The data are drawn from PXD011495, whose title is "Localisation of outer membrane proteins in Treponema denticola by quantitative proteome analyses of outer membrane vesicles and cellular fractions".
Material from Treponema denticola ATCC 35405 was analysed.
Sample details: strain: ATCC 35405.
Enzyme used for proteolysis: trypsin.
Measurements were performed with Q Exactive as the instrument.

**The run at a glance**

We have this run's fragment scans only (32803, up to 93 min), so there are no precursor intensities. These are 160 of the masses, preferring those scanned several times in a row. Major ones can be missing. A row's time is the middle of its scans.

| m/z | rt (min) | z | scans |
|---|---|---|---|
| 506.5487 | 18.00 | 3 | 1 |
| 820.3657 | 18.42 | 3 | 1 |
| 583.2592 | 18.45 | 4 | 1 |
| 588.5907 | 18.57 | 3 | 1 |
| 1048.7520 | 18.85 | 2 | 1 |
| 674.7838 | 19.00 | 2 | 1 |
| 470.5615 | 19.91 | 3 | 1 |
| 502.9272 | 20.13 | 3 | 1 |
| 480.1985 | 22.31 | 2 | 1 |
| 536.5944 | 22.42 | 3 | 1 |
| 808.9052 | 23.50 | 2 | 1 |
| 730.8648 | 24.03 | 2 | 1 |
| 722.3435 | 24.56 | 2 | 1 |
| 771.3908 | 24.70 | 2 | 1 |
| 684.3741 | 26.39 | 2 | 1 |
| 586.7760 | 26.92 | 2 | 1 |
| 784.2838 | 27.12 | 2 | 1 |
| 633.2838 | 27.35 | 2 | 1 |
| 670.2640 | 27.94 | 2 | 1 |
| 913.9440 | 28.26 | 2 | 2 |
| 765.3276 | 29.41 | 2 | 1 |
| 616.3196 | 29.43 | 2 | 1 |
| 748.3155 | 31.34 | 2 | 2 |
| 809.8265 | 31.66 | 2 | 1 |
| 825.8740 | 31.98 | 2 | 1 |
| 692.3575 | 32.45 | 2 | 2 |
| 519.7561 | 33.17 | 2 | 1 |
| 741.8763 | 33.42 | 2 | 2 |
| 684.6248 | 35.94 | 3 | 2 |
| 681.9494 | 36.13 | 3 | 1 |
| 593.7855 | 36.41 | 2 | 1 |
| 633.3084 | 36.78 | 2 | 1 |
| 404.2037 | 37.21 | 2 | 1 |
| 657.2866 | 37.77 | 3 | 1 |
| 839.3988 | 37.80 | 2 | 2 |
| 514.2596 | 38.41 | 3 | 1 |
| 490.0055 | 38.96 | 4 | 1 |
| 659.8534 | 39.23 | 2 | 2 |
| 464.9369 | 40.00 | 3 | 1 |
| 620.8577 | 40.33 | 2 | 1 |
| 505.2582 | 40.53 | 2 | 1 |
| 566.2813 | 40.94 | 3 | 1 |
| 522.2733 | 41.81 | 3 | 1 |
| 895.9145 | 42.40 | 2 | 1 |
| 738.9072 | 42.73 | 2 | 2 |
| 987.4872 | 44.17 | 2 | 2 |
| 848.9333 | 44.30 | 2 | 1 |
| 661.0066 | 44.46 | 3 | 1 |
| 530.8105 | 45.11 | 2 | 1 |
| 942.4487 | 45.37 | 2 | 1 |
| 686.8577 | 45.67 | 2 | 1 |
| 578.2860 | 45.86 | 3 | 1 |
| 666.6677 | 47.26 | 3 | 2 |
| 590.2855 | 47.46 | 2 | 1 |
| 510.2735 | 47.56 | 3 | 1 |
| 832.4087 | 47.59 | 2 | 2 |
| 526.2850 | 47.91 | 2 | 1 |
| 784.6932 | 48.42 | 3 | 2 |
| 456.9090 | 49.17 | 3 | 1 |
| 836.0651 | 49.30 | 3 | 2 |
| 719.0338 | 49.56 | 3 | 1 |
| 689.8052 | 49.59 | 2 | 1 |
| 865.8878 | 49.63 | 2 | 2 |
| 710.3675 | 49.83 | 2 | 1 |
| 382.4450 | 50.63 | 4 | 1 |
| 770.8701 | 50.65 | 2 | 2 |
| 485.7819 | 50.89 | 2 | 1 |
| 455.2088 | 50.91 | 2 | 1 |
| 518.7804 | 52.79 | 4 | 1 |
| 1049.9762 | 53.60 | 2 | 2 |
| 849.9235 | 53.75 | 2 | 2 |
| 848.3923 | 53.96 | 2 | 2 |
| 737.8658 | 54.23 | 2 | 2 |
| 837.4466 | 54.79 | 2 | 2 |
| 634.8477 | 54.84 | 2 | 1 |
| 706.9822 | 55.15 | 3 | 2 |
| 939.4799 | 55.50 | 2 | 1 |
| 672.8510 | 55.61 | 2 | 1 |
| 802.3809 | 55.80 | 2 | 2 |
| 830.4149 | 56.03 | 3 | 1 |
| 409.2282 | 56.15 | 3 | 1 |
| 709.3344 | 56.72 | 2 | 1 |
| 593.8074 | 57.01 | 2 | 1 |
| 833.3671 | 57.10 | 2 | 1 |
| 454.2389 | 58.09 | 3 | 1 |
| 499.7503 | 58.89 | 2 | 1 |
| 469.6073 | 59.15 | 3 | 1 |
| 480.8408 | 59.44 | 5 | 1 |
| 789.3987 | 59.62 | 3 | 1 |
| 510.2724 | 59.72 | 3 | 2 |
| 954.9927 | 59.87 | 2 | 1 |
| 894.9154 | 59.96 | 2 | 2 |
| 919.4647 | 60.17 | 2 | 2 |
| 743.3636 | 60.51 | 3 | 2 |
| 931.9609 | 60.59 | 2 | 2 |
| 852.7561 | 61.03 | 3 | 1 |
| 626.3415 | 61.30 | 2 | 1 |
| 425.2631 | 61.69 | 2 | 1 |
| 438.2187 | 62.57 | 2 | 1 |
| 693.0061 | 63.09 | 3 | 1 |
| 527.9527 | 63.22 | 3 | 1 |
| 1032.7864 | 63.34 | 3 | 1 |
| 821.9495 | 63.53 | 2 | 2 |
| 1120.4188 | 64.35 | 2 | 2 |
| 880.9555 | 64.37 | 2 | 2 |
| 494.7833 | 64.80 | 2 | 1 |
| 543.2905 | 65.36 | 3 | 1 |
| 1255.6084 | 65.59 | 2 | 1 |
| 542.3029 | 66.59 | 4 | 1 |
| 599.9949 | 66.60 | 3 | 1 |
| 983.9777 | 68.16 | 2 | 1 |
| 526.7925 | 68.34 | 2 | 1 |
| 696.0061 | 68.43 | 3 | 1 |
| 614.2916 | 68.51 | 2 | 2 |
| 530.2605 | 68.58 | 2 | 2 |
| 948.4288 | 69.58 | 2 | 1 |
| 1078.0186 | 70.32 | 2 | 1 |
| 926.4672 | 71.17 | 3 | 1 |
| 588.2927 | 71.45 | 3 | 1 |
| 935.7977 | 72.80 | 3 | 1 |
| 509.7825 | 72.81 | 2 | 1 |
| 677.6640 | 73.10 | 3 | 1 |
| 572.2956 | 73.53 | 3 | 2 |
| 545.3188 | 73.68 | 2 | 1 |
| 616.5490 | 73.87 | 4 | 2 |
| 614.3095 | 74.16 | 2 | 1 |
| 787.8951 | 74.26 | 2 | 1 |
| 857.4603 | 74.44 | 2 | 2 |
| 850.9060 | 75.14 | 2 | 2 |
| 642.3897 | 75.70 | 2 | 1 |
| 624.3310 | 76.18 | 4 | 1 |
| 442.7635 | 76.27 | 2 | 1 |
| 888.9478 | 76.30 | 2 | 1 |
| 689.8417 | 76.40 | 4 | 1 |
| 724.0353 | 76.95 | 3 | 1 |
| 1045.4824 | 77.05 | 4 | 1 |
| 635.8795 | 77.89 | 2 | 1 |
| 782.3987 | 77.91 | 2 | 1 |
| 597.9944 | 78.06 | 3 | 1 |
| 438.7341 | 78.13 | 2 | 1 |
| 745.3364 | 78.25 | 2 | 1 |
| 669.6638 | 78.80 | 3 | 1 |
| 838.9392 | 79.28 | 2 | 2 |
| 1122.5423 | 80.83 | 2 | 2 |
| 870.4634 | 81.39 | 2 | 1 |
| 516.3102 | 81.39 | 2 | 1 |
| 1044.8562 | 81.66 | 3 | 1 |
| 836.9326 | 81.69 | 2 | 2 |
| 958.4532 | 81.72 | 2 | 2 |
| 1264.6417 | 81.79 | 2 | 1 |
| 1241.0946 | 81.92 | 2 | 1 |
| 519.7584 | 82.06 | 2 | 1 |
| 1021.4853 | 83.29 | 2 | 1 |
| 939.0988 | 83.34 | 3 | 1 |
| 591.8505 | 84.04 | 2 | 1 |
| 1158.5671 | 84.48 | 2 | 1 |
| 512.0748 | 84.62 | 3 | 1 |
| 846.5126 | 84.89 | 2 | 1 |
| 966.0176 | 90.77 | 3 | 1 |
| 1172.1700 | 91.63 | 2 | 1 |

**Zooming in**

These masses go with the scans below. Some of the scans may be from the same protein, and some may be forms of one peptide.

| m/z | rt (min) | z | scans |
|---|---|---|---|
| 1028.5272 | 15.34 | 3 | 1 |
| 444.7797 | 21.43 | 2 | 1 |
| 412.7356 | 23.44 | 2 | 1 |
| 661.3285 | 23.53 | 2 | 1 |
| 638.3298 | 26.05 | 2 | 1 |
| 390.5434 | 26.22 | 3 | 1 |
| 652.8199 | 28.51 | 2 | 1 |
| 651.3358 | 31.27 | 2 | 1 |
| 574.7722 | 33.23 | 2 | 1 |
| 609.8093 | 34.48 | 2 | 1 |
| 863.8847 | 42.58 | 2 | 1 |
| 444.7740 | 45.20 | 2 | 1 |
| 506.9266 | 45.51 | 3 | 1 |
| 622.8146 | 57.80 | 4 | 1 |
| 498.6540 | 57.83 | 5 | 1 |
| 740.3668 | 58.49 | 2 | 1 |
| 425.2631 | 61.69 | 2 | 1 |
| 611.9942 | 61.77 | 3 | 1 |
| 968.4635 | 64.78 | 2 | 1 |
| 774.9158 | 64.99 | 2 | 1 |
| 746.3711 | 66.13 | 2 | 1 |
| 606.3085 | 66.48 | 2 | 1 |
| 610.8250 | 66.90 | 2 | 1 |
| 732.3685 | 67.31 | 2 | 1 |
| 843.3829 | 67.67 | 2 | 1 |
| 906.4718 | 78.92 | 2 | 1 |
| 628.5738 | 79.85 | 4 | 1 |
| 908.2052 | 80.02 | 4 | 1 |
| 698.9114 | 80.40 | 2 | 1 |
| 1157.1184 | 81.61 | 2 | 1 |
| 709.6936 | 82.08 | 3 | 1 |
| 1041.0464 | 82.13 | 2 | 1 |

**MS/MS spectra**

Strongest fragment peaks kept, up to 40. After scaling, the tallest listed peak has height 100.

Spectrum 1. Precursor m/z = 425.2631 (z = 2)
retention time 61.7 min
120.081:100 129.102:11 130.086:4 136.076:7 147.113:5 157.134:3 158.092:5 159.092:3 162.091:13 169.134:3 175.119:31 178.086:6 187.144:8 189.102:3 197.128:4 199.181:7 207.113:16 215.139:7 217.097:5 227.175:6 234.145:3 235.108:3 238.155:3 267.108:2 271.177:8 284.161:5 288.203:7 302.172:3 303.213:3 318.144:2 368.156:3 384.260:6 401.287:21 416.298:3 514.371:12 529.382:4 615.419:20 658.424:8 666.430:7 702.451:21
Explained peaks:
imm(F) 120.081
y1-17 158.092
y1 175.119
int TI-28 187.144
int TI-18 197.128
int IL-28 199.181
a2 207.113
int TI 215.139
b2-18 217.097
int IL 227.175
b2 235.108
y2-17 271.177
int STI-18 284.161
y2 288.203
int STI 302.172
b3-18 318.144
y3-17 384.260
y3 401.287
y4 514.371
y5 615.419
y6 702.451
Assignment: FSTILLR
Assignment confidence: 98%

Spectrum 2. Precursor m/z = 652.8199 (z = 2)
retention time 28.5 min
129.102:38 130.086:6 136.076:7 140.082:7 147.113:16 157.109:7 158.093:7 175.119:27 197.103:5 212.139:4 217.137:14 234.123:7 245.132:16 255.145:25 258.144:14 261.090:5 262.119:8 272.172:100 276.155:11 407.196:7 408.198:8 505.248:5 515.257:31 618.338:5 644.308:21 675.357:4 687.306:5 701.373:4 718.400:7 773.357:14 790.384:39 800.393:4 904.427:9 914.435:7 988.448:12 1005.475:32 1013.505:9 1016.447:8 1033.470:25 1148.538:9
Explained peaks:
imm(Y) 136.076
y1-18 157.109
y1-17 158.093
y1 175.119
b2-17 197.103
y2-17 255.145
y2 272.172
b5 505.248
y4 515.257
b6 618.338
precursor-17^2 644.308
b7 675.357
y6 687.306
b8-17 773.357
b8 790.384
y7 800.393
b9 904.427
a10 1005.475
b10-17 1016.447
b10 1033.470
y11 1148.538
Assignment: RGAGYLGDNEPR
Assignment confidence: 99%

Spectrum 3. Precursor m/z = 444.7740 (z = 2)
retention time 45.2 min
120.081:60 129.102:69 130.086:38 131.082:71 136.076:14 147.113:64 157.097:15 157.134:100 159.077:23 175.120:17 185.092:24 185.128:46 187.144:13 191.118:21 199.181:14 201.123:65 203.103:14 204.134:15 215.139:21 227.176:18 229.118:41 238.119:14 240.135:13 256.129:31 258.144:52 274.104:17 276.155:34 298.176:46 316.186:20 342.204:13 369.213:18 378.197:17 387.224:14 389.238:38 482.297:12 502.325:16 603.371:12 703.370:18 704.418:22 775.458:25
Explained peaks:
y1-18 129.102
y1-17 130.086
y1 147.113
a2 157.134
int TT-18 185.092
b2 185.128
int TL-28 187.144
int LL-28 199.181
int TT 203.103
int TL 215.139
int LL 227.176
y2-18 258.144
y2 276.155
int TTL-18 298.176
int TTL 316.186
b4-18 369.213
b4 387.224
y3 389.238
b5-18 482.297
y4 502.325
y5 603.371
y6 704.418
y7 775.458
Assignment: IATTLLEK
Assignment confidence: 99%

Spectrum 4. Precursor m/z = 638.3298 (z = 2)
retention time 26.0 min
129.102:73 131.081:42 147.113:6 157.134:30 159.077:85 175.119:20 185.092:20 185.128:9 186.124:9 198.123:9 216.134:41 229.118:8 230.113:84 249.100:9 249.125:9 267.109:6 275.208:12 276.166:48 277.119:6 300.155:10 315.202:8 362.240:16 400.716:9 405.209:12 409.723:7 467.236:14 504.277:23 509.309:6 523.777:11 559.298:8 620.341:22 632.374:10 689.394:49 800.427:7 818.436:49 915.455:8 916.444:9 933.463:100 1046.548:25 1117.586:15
Explained peaks:
a2 131.081
int AI-28 157.134
b2 159.077
y1 175.119
int AI 185.128
int GK 186.124
int ID 229.118
b3 230.113
y2 276.166
int AID 300.155
y7-18^2 400.716
y3 405.209
y7^2 409.723
y8^2 467.236
y4 504.277
y9^2 523.777
y10^2 559.298
y5 632.374
y6 689.394
y7-18 800.427
y7 818.436
y8-18 915.455
y8-17 916.444
y8 933.463
y9 1046.548
y10 1117.586
Assignment: SAAIDEGKVETR
Assignment confidence: 99%

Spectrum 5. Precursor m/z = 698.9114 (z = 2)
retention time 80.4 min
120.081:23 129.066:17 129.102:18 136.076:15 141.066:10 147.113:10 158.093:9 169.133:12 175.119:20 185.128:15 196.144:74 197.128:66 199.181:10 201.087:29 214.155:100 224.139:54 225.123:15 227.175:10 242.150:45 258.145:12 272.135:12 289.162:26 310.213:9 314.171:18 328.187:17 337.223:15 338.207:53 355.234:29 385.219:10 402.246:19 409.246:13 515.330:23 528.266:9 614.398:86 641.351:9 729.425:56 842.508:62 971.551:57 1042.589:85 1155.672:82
Explained peaks:
y1-17 158.093
y1 175.119
int LA 185.128
int LL-28 199.181
int AE 201.087
a2 214.155
b2-18 224.139
b2-17 225.123
int LL 227.175
b2 242.150
y3-17 272.135
y3 289.162
int LAE 314.171
int IDV 328.187
b3-18 337.223
b3-17 338.207
b3 355.234
y4-17 385.219
y4 402.246
b4-17 409.246
y5 515.330
y6 614.398
y7 729.425
y8 842.508
y9 971.551
y10 1042.589
y11 1155.672
Assignment: QLLAEIDVLLGGR
Assignment confidence: 99%

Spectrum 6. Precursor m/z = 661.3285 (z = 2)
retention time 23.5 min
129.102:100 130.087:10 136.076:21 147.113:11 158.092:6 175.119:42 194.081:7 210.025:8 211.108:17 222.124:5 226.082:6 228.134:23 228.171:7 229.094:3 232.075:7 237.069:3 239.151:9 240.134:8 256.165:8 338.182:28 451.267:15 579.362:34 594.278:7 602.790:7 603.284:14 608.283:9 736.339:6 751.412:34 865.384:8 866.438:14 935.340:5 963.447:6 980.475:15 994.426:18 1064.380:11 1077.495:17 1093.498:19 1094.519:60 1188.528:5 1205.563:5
Explained peaks:
imm(Y) 136.076
y1-17 158.092
y1 175.119
b2-17 211.108
b2 228.134
int NN 229.094
y2 338.182
y3 451.267
y4 579.362
y10-18^2 602.790
y10-17^2 603.284
y6 751.412
y7 866.438
y8-17 963.447
y8 980.475
y9-17 1077.495
y9 1094.519
y10-17 1205.563
Assignment: VQNNDGDKIYR
Assignment confidence: 99%

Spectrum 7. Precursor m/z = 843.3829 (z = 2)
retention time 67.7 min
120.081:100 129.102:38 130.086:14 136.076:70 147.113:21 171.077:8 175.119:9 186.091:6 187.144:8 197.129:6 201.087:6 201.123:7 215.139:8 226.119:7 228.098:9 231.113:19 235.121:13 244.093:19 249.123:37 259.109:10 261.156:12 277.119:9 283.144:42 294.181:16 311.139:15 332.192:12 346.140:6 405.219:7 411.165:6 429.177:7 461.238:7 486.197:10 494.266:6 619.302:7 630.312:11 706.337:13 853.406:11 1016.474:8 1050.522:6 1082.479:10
Explained peaks:
imm(F) 120.081
y1-18 129.102
y1-17 130.086
imm(Y) 136.076
y1 147.113
int AE 201.087
a2 249.123
b2-18 259.109
y2 261.156
b2 277.119
int FY-28 283.144
int FY 311.139
y3 332.192
b3-18 346.140
y4 461.238
y6 619.302
y7 706.337
y8 853.406
y9 1016.474
Assignment: EFSTGFYFSSAEANK selected as M+1
Assignment confidence: 99%

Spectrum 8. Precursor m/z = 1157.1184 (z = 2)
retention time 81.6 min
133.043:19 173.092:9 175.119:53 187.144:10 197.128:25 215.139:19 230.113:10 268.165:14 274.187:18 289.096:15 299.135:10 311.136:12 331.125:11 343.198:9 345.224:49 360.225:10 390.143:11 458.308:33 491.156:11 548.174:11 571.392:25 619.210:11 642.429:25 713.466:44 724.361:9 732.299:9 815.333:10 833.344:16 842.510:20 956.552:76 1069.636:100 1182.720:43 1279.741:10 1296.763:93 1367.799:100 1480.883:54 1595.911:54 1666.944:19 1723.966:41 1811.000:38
Explained peaks:
imm(C(cam)) 133.043
int TA 173.092
y1 175.119
a2 187.144
b2-18 197.128
b2 215.139
int TAG 230.113
b3-18 268.165
y2 274.187
int AGC[Carbamidomethyl] 289.096
int SGAD 331.125
b4 343.198
y3 345.224
int TAGC[Carbamidomethyl] 390.143
y4 458.308
y5 571.392
y6 642.429
y7 713.466
b9-18 815.333
b9 833.344
y8 842.510
y9 956.552
y10 1069.636
y11 1182.720
y12-17 1279.741
y12 1296.763
y13 1367.799
y14 1480.883
y15 1595.911
y16 1666.944
y17 1723.966
y18 1811.000
Assignment: ITAGC[Carbamidomethyl]SGADLANIINEAALLAVR
Assignment confidence: 99%

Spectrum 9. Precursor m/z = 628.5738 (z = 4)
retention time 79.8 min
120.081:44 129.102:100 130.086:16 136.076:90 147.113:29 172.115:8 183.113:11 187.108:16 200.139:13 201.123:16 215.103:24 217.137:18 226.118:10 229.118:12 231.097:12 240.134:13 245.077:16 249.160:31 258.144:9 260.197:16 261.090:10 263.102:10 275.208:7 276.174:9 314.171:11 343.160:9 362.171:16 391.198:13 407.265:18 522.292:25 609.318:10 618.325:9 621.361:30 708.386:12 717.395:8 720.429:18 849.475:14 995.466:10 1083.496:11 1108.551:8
Explained peaks:
imm(F) 120.081
y1-18 129.102
y1-17 130.086
y1 147.113
y2 260.197
b2 276.174
int VVD 314.171
int DVAG 343.160
int VDF 362.171
b3 391.198
y3 407.265
y4 522.292
b6 618.325
y5 621.361
b7 717.395
y6 720.429
y7 849.475
Assignment: FKDVAGVDEAKEELMEVVDFLK
Assignment confidence: 99%

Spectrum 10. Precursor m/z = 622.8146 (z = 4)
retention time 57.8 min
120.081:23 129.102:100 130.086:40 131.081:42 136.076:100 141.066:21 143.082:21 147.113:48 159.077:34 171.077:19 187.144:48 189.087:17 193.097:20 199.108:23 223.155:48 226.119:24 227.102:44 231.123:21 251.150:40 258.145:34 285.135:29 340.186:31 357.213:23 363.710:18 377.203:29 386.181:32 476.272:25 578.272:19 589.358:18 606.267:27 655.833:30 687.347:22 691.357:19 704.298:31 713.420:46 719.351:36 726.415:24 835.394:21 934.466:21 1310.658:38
Explained peaks:
imm(F) 120.081
y1-18 129.102
y1-17 130.086
a2 131.081
imm(Y) 136.076
b2-18 141.066
y1 147.113
b2 159.077
int TS-18 171.077
int TS 189.087
int PE-28 199.108
int HI-28 223.155
int PE 227.102
int HI 251.150
y2-18 258.145
int FH 285.135
int IPE 340.186
y6^2 363.710
y3 377.203
int TFH 386.181
y4 476.272
y5 589.358
y11^2 655.833
y6 726.415
y11 1310.658
Assignment: GTSTLGYTFHIPEDDKHIVTEK
Assignment confidence: 90%

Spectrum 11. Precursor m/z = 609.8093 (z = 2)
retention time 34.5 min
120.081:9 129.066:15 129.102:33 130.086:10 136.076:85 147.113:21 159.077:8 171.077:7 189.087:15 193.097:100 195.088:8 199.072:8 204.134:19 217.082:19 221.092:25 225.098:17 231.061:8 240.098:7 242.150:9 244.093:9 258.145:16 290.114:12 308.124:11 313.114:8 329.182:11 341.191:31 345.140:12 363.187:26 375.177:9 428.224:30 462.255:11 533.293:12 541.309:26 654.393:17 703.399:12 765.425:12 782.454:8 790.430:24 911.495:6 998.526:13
Explained peaks:
y1-18 129.102
y1-17 130.086
imm(Y) 136.076
y1 147.113
int SE-28 189.087
a2 193.097
int HG 195.088
int SE-18 199.072
y2 204.134
int SE 217.082
b2 221.092
int SH 225.098
int QI 242.150
b3-18 290.114
b3 308.124
y3 341.191
int SEQ 345.140
y4 428.224
y5 541.309
y6 654.393
y7-17 765.425
y7 782.454
y8 911.495
y9 998.526
Assignment: GYSEQILSHGK
Assignment confidence: 99%
Probable second peptide in the scan: AGDDASGLAVSEK/2 at m/z 610.29, with b2 129.066, b3 244.093, y3 363.187, y4 462.255, y5 533.293, y7 703.399, y8 790.430

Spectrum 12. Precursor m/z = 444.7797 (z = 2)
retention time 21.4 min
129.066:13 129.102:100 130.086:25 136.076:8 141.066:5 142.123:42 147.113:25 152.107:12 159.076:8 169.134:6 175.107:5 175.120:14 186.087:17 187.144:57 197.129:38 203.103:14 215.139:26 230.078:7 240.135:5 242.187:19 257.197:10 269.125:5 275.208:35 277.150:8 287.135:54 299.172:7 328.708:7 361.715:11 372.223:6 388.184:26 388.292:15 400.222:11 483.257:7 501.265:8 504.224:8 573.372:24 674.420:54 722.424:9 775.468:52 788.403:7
Explained peaks:
y1-18 129.102
y1-17 130.086
int TG-18 141.066
y1 147.113
int TG 159.076
int TT-28 175.107
int GQ 186.087
a2 187.144
b2-18 197.129
int TT 203.103
b2 215.139
int IK 242.187
y2-18 257.197
int TGQ-18 269.125
y2 275.208
int TGQ 287.135
int GQI 299.172
y6-18^2 328.708
int TTGQ 388.184
y3 388.292
int TGQI 400.222
b5-18 483.257
b5 501.265
y5 573.372
y6 674.420
y7 775.468
Assignment: ITTGQIKK
Assignment confidence: 99%

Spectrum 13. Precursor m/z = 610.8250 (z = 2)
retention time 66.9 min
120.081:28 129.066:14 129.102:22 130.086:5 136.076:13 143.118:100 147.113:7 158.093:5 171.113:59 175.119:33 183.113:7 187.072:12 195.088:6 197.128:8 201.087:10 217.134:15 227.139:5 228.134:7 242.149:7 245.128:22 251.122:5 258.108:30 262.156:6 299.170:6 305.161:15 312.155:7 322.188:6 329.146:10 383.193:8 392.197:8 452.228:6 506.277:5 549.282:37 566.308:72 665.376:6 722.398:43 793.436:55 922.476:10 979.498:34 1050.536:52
Explained peaks:
imm(F) 120.081
int AG 129.066
a2 143.118
y1-17 158.093
b2 171.113
y1 175.119
int GE 187.072
int VP 197.128
int EA 201.087
int PF-28 217.134
int VAG 228.134
b3 242.149
int PF 245.128
int AGE 258.108
b4 299.170
y2-17 305.161
y2 322.188
int AGEA 329.146
int PFF 392.197
y3-17 452.228
y4-17 549.282
y4 566.308
y5 665.376
y6 722.398
y7 793.436
y8 922.476
y9 979.498
y10 1050.536
Assignment: AVAGEAGVPFFR
Assignment confidence: 99%

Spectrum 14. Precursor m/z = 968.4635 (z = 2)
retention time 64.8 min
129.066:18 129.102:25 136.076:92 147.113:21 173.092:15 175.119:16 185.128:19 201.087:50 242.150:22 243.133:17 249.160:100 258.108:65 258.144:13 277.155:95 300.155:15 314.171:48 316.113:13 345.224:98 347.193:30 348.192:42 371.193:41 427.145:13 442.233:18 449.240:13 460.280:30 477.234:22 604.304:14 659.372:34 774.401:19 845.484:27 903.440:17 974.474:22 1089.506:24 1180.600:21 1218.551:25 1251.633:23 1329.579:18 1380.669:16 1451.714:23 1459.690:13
Explained peaks:
y1-18 129.102
imm(Y) 136.076
y1 147.113
int AE-28 173.092
int LA 185.128
int AE 201.087
int LQ 242.150
int EL 243.133
a2 249.160
int QE 258.108
y2-18 258.144
b2 277.155
int LAE 314.171
int EDA 316.113
y3 347.193
b3 348.192
int ELQ 371.193
int AELQ 442.233
a4 449.240
y4 460.280
b4 477.234
y6 659.372
y7 774.401
y8 903.440
y9 974.474
y10 1089.506
y11 1218.551
y12-17 1329.579
y13 1459.690
Assignment: YLAELQEDAEDAQLAEK
Assignment confidence: 99%

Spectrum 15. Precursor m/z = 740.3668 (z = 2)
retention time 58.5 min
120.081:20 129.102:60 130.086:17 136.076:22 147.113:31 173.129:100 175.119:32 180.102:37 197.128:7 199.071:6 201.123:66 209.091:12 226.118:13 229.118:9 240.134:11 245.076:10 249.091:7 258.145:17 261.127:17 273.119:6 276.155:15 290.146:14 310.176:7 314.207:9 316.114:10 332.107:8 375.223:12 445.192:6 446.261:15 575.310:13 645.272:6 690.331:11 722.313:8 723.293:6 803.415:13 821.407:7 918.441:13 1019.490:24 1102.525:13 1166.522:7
Explained peaks:
y1-18 129.102
y1-17 130.086
y1 147.113
a2 173.129
b2 201.123
int DL 229.118
int DE 245.076
int M[Oxidation]T 249.091
y2-18 258.145
int IM[Oxidation] 261.127
y2 276.155
b3 314.207
int DEA 316.114
y3 375.223
int TDLD 445.192
y4 446.261
y5 575.310
y6 690.331
y7 803.415
y8 918.441
y9 1019.490
y10-64 1102.525
y10 1166.522
Assignment: TVIM[Oxidation]TDLDEAVEK
Assignment confidence: 99%

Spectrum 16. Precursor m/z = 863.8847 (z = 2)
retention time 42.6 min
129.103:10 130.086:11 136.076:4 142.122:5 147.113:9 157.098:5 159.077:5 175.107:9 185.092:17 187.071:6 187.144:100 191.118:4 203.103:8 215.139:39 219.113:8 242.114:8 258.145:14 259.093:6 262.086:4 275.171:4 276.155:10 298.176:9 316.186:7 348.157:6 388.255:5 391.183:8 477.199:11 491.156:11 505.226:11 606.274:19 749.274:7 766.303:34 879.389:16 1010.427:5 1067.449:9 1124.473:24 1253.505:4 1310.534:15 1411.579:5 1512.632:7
Explained peaks:
y1-18 129.103
y1-17 130.086
y1 147.113
int TG 159.077
int TT-28 175.107
int TT-18 185.092
int GE 187.071
a2 187.144
int TT 203.103
b2 215.139
y2-18 258.145
int C[Carbamidomethyl]T 262.086
y2 276.155
b3-18 298.176
b3 316.186
y3 391.183
int C[Carbamidomethyl]TND 491.156
y4 505.226
y5 606.274
y6-17 749.274
y6 766.303
y7 879.389
y8 1010.427
y9 1067.449
y10 1124.473
y11 1253.505
y12 1310.534
y13 1411.579
y14 1512.632
Assignment: TITTGEGGMIC[Carbamidomethyl]TNDEK
Assignment confidence: 99%

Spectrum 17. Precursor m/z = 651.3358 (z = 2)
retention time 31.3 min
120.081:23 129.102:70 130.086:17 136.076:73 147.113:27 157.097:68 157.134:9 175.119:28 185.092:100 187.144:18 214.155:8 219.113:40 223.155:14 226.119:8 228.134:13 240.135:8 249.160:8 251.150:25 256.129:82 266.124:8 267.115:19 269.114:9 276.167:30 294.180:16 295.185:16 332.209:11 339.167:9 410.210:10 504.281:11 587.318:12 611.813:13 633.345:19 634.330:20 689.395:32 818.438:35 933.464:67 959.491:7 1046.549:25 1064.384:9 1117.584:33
Compared with scan 4, the neutral mass is about 26.01 Da heavier. Recurring here: scan 4's y1, y2, y4, y6, y7, y8, y9 and y10. Moved by the same mass: that scan's b2 to 185.092, b3 to 256.129.
Explained peaks:
a2 157.097
y1 175.119
b2 185.092
a3 228.134
b3 256.129
y2 276.167
y4 504.281
y6 689.395
y7 818.438
y8 933.464
y9 1046.549
y10 1117.584
Assignment: [Delta:H(2)C(2)]-SAAIDEGKVETR
Assignment confidence: 70%
Other candidates: another sequence or form (30%)

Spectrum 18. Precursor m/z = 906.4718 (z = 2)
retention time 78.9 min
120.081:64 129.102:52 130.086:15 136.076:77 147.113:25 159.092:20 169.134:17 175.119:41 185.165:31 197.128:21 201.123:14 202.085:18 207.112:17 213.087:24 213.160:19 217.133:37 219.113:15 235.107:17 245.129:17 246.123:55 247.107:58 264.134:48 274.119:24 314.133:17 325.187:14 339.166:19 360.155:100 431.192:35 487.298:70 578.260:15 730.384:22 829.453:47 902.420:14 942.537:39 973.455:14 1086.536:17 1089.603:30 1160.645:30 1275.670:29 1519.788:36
Explained peaks:
imm(F) 120.081
imm(Y) 136.076
y1 175.119
int IV-28 185.165
int IV 213.160
int PF-28 217.133
int AF 219.113
int PF 245.129
a2 264.134
b2-18 274.119
int PFD 360.155
int PFDA 431.192
y5 487.298
int PFDAF 578.260
y7 730.384
y8 829.453
y9 942.537
y10 1089.603
y11 1160.645
y12 1275.670
y14 1519.788
Assignment: QYPFDAFIVQDLGAAR selected as M+1
Assignment confidence: 90%

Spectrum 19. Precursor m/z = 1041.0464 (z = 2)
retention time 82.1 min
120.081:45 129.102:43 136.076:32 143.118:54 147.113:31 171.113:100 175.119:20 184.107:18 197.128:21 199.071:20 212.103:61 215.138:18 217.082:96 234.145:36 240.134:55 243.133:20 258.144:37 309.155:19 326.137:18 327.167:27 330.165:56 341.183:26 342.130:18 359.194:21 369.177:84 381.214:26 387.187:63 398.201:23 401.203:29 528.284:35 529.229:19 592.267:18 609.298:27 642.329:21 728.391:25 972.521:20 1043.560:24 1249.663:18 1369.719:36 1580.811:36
Explained peaks:
imm(F) 120.081
y1-18 129.102
a2 143.118
y1 147.113
b2 171.113
int PN-28 184.107
int SE-18 199.071
int PN 212.103
int EI-28 215.138
int SE 217.082
y2 234.145
b3-18 240.134
int EI 243.133
b3 258.144
int PNP 309.155
int PTQ 327.167
int SEI 330.165
a4 359.194
b4-18 369.177
y3 381.214
b4 387.187
int PTQA 398.201
y4 528.284
int PNPTQA 609.298
int PTQAML 642.329
y6 728.391
y8 972.521
y9 1043.560
y12 1369.719
y14 1580.811
Assignment: AVSEIPNPTQAMLSIFFSK selected as M+1
Assignment confidence: 99%

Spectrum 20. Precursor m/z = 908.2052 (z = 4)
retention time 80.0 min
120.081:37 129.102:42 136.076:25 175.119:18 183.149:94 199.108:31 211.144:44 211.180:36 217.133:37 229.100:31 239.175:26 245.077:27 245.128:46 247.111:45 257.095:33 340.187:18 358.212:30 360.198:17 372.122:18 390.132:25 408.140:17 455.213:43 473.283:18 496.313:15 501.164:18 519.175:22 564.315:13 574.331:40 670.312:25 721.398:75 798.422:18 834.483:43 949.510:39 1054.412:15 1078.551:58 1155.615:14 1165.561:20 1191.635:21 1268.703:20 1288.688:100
Explained peaks: none made
Assignment: no peptide assigned

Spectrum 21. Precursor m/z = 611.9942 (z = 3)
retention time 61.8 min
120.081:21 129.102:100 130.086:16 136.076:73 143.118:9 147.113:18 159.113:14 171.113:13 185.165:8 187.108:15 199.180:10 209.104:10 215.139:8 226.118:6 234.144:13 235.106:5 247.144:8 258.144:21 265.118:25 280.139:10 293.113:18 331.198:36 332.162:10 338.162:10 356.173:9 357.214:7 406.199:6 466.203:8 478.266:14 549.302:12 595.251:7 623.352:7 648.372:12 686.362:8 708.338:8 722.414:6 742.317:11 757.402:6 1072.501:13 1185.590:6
Explained peaks:
imm(F) 120.081
y1-18 129.102
y1-17 130.086
imm(Y) 136.076
y1 147.113
y2 234.144
int SVA 258.144
int AAH 280.139
y3 331.198
int FPS 332.162
int HAF 356.173
int SVAV 357.214
b4 478.266
b5 549.302
b6 648.372
y6 686.362
y7 757.402
y10 1072.501
y11 1185.590
Assignment: KYSVAVIEDAAHAFPSK selected as M+1
Assignment confidence: 90%

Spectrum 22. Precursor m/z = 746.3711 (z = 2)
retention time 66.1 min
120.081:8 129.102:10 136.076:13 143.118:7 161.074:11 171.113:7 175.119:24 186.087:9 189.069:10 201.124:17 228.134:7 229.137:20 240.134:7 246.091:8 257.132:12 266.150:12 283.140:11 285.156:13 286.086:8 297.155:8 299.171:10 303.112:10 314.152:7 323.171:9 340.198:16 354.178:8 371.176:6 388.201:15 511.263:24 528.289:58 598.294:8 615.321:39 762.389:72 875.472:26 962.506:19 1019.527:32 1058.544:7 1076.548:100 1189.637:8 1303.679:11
Explained peaks:
imm(F) 120.081
int GL-28 143.118
a2 161.074
int GL 171.113
y1 175.119
int GQ 186.087
b2 189.069
int SI 201.124
int GGL 228.134
b3 246.091
int PGQ 283.140
int GGLG 285.156
b4 303.112
int PGQA 354.178
y5-17 511.263
y5 528.289
y6-17 598.294
y6 615.321
y7 762.389
y8 875.472
y9 962.506
y10 1019.527
y11-18 1058.544
y11 1076.548
y12 1189.637
y14 1303.679
Assignment: GMGGLGGSIFSPGQAR
Assignment confidence: 99%

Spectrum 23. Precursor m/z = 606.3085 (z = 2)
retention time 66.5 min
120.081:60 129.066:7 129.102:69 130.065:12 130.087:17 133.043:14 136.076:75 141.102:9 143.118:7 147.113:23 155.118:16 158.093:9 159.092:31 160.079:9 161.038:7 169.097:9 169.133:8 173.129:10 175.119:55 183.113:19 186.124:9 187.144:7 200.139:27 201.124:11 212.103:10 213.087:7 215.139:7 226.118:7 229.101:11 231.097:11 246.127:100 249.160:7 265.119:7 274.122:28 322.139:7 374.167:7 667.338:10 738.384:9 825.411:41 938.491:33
Explained peaks:
a1 133.043
imm(Y) 136.076
y1-17 158.093
int IS-28 173.129
y1 175.119
int IS-18 183.113
int LT-28 187.144
int IS 201.124
int LT 215.139
a2 246.127
b2 274.122
int SAY 322.139
y3-17 374.167
y5 667.338
y6 738.384
y7 825.411
y8 938.491
Assignment: C[Carbamidomethyl]LISAYLTDR
Assignment confidence: 99%

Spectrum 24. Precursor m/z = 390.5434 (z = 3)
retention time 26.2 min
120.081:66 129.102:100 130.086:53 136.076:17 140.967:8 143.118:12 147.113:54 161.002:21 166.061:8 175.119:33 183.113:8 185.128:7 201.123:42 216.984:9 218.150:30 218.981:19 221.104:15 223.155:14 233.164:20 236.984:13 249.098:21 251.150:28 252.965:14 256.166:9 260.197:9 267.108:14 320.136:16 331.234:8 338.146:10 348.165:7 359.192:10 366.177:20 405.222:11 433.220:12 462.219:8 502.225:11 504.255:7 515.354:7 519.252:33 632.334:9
Explained peaks:
y1-18 129.102
y1-17 130.086
y1 147.113
a2 201.123
y2 218.150
b3-18 348.165
int TKE 359.192
b3 366.177
y4 462.219
Assignment: DLHLTKEDAK
Assignment confidence: 90%

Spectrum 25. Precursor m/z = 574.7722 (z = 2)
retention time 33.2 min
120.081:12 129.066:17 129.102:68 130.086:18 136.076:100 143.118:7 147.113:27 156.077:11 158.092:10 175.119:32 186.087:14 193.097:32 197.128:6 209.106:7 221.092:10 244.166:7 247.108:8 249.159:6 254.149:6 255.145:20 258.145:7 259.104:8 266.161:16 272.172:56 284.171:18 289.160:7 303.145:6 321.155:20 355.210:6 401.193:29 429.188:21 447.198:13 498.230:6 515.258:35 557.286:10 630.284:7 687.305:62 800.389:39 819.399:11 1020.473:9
Relative to scan 2, this peptide measures about 156.10 Da lighter. The peaks in common include that scan's y1, y2, y4, y6 and y7.
Explained peaks:
b2 129.066
imm(Y) 136.076
a3 158.092
y1 175.119
b3 186.087
int GY-28 193.097
int GY 221.092
y2-17 255.145
y2 272.172
y4-17 498.230
y4 515.258
y5 630.284
y6 687.305
y7 800.389
y9 1020.473
Assignment: GAGYLGDNEPR
Assignment confidence: 99%

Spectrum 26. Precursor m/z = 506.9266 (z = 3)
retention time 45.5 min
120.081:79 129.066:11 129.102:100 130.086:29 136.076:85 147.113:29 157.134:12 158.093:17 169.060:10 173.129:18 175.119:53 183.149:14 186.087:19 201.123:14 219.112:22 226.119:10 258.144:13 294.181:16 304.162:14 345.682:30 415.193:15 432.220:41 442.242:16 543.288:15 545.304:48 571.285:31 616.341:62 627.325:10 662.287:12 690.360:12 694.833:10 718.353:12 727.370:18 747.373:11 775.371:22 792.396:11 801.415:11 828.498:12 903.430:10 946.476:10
Explained peaks:
imm(F) 120.081
y1-17 158.093
y1 175.119
int GQ 186.087
y2 304.162
y3-17 415.193
y3 432.220
b4 442.242
a5 543.288
y4 545.304
b5 571.285
y5 616.341
a6 690.360
y12-17^2 694.833
b6 718.353
y6-17 727.370
a7 747.373
b7 775.371
y7 801.415
b8 903.430
Assignment: IGRDEFGQALQER
Assignment confidence: 99%

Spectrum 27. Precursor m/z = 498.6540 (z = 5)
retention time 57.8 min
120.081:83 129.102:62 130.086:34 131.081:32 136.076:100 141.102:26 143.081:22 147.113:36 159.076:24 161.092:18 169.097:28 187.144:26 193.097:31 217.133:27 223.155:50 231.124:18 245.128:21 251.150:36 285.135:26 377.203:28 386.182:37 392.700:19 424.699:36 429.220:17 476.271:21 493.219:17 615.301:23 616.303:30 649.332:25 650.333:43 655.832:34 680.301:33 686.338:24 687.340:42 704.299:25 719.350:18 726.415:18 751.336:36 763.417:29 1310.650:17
Explained peaks:
imm(F) 120.081
y1-18 129.102
y1-17 130.086
a2 131.081
imm(Y) 136.076
y1 147.113
b2 159.076
y3 377.203
int TFH 386.182
y4 476.271
y11^2 655.832
y6 726.415
y11 1310.650
Assignment: GTSTLGYTFHIPEDDKHIVTEK selected as M+1
Assignment confidence: 90%

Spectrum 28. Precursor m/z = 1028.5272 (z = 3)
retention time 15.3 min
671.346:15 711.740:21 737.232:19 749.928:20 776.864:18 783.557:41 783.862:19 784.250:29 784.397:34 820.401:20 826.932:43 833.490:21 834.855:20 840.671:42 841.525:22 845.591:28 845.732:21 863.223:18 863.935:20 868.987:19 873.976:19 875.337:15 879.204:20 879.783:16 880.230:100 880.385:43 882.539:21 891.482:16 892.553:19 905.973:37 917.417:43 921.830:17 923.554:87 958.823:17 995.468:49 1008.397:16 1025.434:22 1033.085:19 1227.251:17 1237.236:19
Explained peaks: none made
Assignment: no reliable match

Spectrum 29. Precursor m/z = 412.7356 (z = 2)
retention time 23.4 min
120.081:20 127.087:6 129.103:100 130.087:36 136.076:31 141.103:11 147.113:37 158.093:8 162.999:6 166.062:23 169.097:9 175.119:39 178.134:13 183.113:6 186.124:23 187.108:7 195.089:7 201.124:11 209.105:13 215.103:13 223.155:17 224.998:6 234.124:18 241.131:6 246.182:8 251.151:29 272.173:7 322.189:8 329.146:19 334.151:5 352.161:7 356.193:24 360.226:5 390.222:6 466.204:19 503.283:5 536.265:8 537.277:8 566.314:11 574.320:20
Explained peaks:
y1-18 129.103
y1-17 130.087
y1 147.113
a2 223.155
y2 246.182
b2 251.151
b3 322.189
int AE[Methyl]N 329.146
int HAE[Methyl]-18 334.151
int HAE[Methyl] 352.161
y6^2 356.193
y3 360.226
int HAE[Methyl]N 466.204
y4 503.283
y5 574.320
Assignment: LHAE[Methyl]NVK
Assignment confidence: 90%

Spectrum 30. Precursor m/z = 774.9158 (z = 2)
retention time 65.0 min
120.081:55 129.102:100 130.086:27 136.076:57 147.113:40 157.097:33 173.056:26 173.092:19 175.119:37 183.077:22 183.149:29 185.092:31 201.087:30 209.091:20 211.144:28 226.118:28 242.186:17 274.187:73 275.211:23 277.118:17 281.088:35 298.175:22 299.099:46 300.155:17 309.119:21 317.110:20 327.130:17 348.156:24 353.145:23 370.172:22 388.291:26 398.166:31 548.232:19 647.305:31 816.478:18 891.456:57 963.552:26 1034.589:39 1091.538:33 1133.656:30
Explained peaks:
imm(F) 120.081
y1-18 129.102
y1-17 130.086
y1 147.113
b2 173.056
y2 275.211
b4-18 299.099
int AEV 300.155
b4 317.110
int AFE 348.156
y3 388.291
b5-18 398.166
y7 816.478
y8 963.552
y9 1034.589
y10 1133.656
Assignment: GDGSVVAFEAEVLKK
Assignment confidence: 99%

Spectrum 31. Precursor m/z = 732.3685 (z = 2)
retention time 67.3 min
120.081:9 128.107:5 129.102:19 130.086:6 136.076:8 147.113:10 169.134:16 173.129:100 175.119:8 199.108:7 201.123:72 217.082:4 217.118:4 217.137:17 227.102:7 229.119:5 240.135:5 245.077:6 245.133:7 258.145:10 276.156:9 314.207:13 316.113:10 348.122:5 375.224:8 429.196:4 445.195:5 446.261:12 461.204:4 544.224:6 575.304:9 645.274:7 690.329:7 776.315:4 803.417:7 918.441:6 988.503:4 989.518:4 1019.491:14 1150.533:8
Against scan 15, this peptide measures about 16.00 Da lighter. The peaks in common include that scan's y2, y3, y4, y5, y6, y7, y8 and y9. Shifted by that mass: that scan's y10 to 1150.533.
Explained peaks:
y1-18 129.102
y1-17 130.086
y1 147.113
a2 173.129
b2 201.123
int TD 217.082
int IM-28 217.137
int DL 229.119
int DE 245.077
int IM 245.133
y2-18 258.145
y2 276.156
b3 314.207
int DEA 316.113
int MTD 348.122
y3 375.224
int LDEA 429.196
int TDLD 445.195
y4 446.261
int IMTD 461.204
y5 575.304
y6 690.329
y7 803.417
y8 918.441
y9 1019.491
y10 1150.533
Assignment: TVIMTDLDEAVEK
Assignment confidence: 99%

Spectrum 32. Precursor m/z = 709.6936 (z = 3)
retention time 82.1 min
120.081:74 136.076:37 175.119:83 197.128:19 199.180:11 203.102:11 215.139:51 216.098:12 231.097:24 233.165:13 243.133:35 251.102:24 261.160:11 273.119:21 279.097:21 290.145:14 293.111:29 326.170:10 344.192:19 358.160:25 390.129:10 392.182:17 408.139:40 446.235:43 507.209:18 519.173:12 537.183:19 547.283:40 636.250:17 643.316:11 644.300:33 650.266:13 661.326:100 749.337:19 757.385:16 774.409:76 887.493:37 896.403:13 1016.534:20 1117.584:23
Explained peaks: none made
Assignment: unassigned

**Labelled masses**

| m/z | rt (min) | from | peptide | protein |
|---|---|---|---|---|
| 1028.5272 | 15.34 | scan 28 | unassigned | - |
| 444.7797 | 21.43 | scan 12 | ITTGQIKK | ftsH |
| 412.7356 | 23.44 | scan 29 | LHAE[Methyl]NVK | ftsH |
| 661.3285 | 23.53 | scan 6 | VQNNDGDKIYR | Helicase XPB/Ssl2 N-terminal domain-containing protein (Q73R98) |
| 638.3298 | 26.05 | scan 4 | SAAIDEGKVETR | ftsH |
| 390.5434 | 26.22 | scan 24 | DLHLTKEDAK | Helicase XPB/Ssl2 N-terminal domain-containing protein (Q73R98) |
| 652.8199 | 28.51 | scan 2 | RGAGYLGDNEPR | ftsH |
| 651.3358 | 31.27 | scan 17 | [Delta:H(2)C(2)]-SAAIDEGKVETR (uncertain) | ftsH, if the peptide is right |
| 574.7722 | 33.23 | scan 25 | GAGYLGDNEPR | ftsH |
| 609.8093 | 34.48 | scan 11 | GYSEQILSHGK | alpha-L-fucosidase (Q73QG3) |
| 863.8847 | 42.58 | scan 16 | TITTGEGGMIC[Carbamidomethyl]TNDEK | Exopolysaccharide biosynthesis protein (Q73PS1) |
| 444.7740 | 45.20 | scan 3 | IATTLLEK | ftsH |
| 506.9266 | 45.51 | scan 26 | IGRDEFGQALQER | Exopolysaccharide biosynthesis protein (Q73PS1) |
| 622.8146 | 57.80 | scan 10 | GTSTLGYTFHIPEDDKHIVTEK | ftsH |
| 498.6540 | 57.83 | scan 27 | GTSTLGYTFHIPEDDKHIVTEK selected as M+1 | ftsH |
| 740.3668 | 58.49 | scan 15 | TVIM[Oxidation]TDLDEAVEK | ftsH |
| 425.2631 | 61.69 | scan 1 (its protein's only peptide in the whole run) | FSTILLR | Uncharacterized protein (Q73J91) (rests on one peptide) |
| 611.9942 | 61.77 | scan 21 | KYSVAVIEDAAHAFPSK selected as M+1 | Exopolysaccharide biosynthesis protein (Q73PS1) |
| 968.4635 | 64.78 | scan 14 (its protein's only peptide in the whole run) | YLAELQEDAEDAQLAEK | Uncharacterized protein (Q73L86) (rests on one peptide) |
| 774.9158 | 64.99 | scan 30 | GDGSVVAFEAEVLKK | alpha-L-fucosidase (Q73QG3) |
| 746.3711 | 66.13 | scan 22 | GMGGLGGSIFSPGQAR | ftsH |
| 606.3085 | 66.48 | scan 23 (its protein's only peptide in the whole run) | C[Carbamidomethyl]LISAYLTDR | Peptidase, U32 family (Q73KF6) (rests on one peptide) |
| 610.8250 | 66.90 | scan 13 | AVAGEAGVPFFR | ftsH |
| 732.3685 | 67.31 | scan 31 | TVIMTDLDEAVEK | ftsH |
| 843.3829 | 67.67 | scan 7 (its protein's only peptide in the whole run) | EFSTGFYFSSAEANK selected as M+1 | Peptidase, U32 family (Q73KF6) (rests on one peptide) |
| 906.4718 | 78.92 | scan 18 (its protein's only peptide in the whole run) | QYPFDAFIVQDLGAAR selected as M+1 | Peptidase, U32 family (Q73KF6) (rests on one peptide) |
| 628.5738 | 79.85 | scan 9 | FKDVAGVDEAKEELMEVVDFLK | ftsH |
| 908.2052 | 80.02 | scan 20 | unassigned | - |
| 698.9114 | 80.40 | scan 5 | QLLAEIDVLLGGR | ftsH |
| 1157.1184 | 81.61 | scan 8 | ITAGC[Carbamidomethyl]SGADLANIINEAALLAVR | ftsH |
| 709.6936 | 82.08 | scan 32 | unassigned | - |
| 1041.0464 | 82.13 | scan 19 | AVSEIPNPTQAMLSIFFSK selected as M+1 | Helicase XPB/Ssl2 N-terminal domain-containing protein (Q73R98) |

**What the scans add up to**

- Scans 2, 3, 4, 5, 8, 9, 10, 12, 13, 15, 22, 25, 27, 29 and 31: 13 peptides of ATP-dependent zinc metalloprotease FtsH (ftsH, Q73QH3). These scans cover residues 73-80, 176-225, 257-268, 385-391, 404-426, 431-443, 492-526, 572-583 and 625-632 of its 658 residues. Scan 17 may belong here too.
- Scans 6, 19 and 24: 3 peptides of Helicase XPB/Ssl2 N-terminal domain-containing protein (TDE_0193, Q73R98). These scans cover residues 57-75, 98-108 and 538-547 of its 658 residues.
- Scans 7, 18 and 23: 3 peptides of Peptidase, U32 family (TDE_2262, Q73KF6). These scans cover residues 89-104, 179-188 and 308-322 of its 414 residues.
- Scans 11 and 30: 2 peptides of alpha-L-fucosidase (TDE_0480, Q73QG3). These scans cover residues 63-73 and 311-325 of its 478 residues.
- Scans 16, 21 and 26: 3 peptides of Exopolysaccharide biosynthesis protein (TDE_0725, Q73PS1). These scans cover residues 153-169, 191-206 and 311-323 of its 391 residues.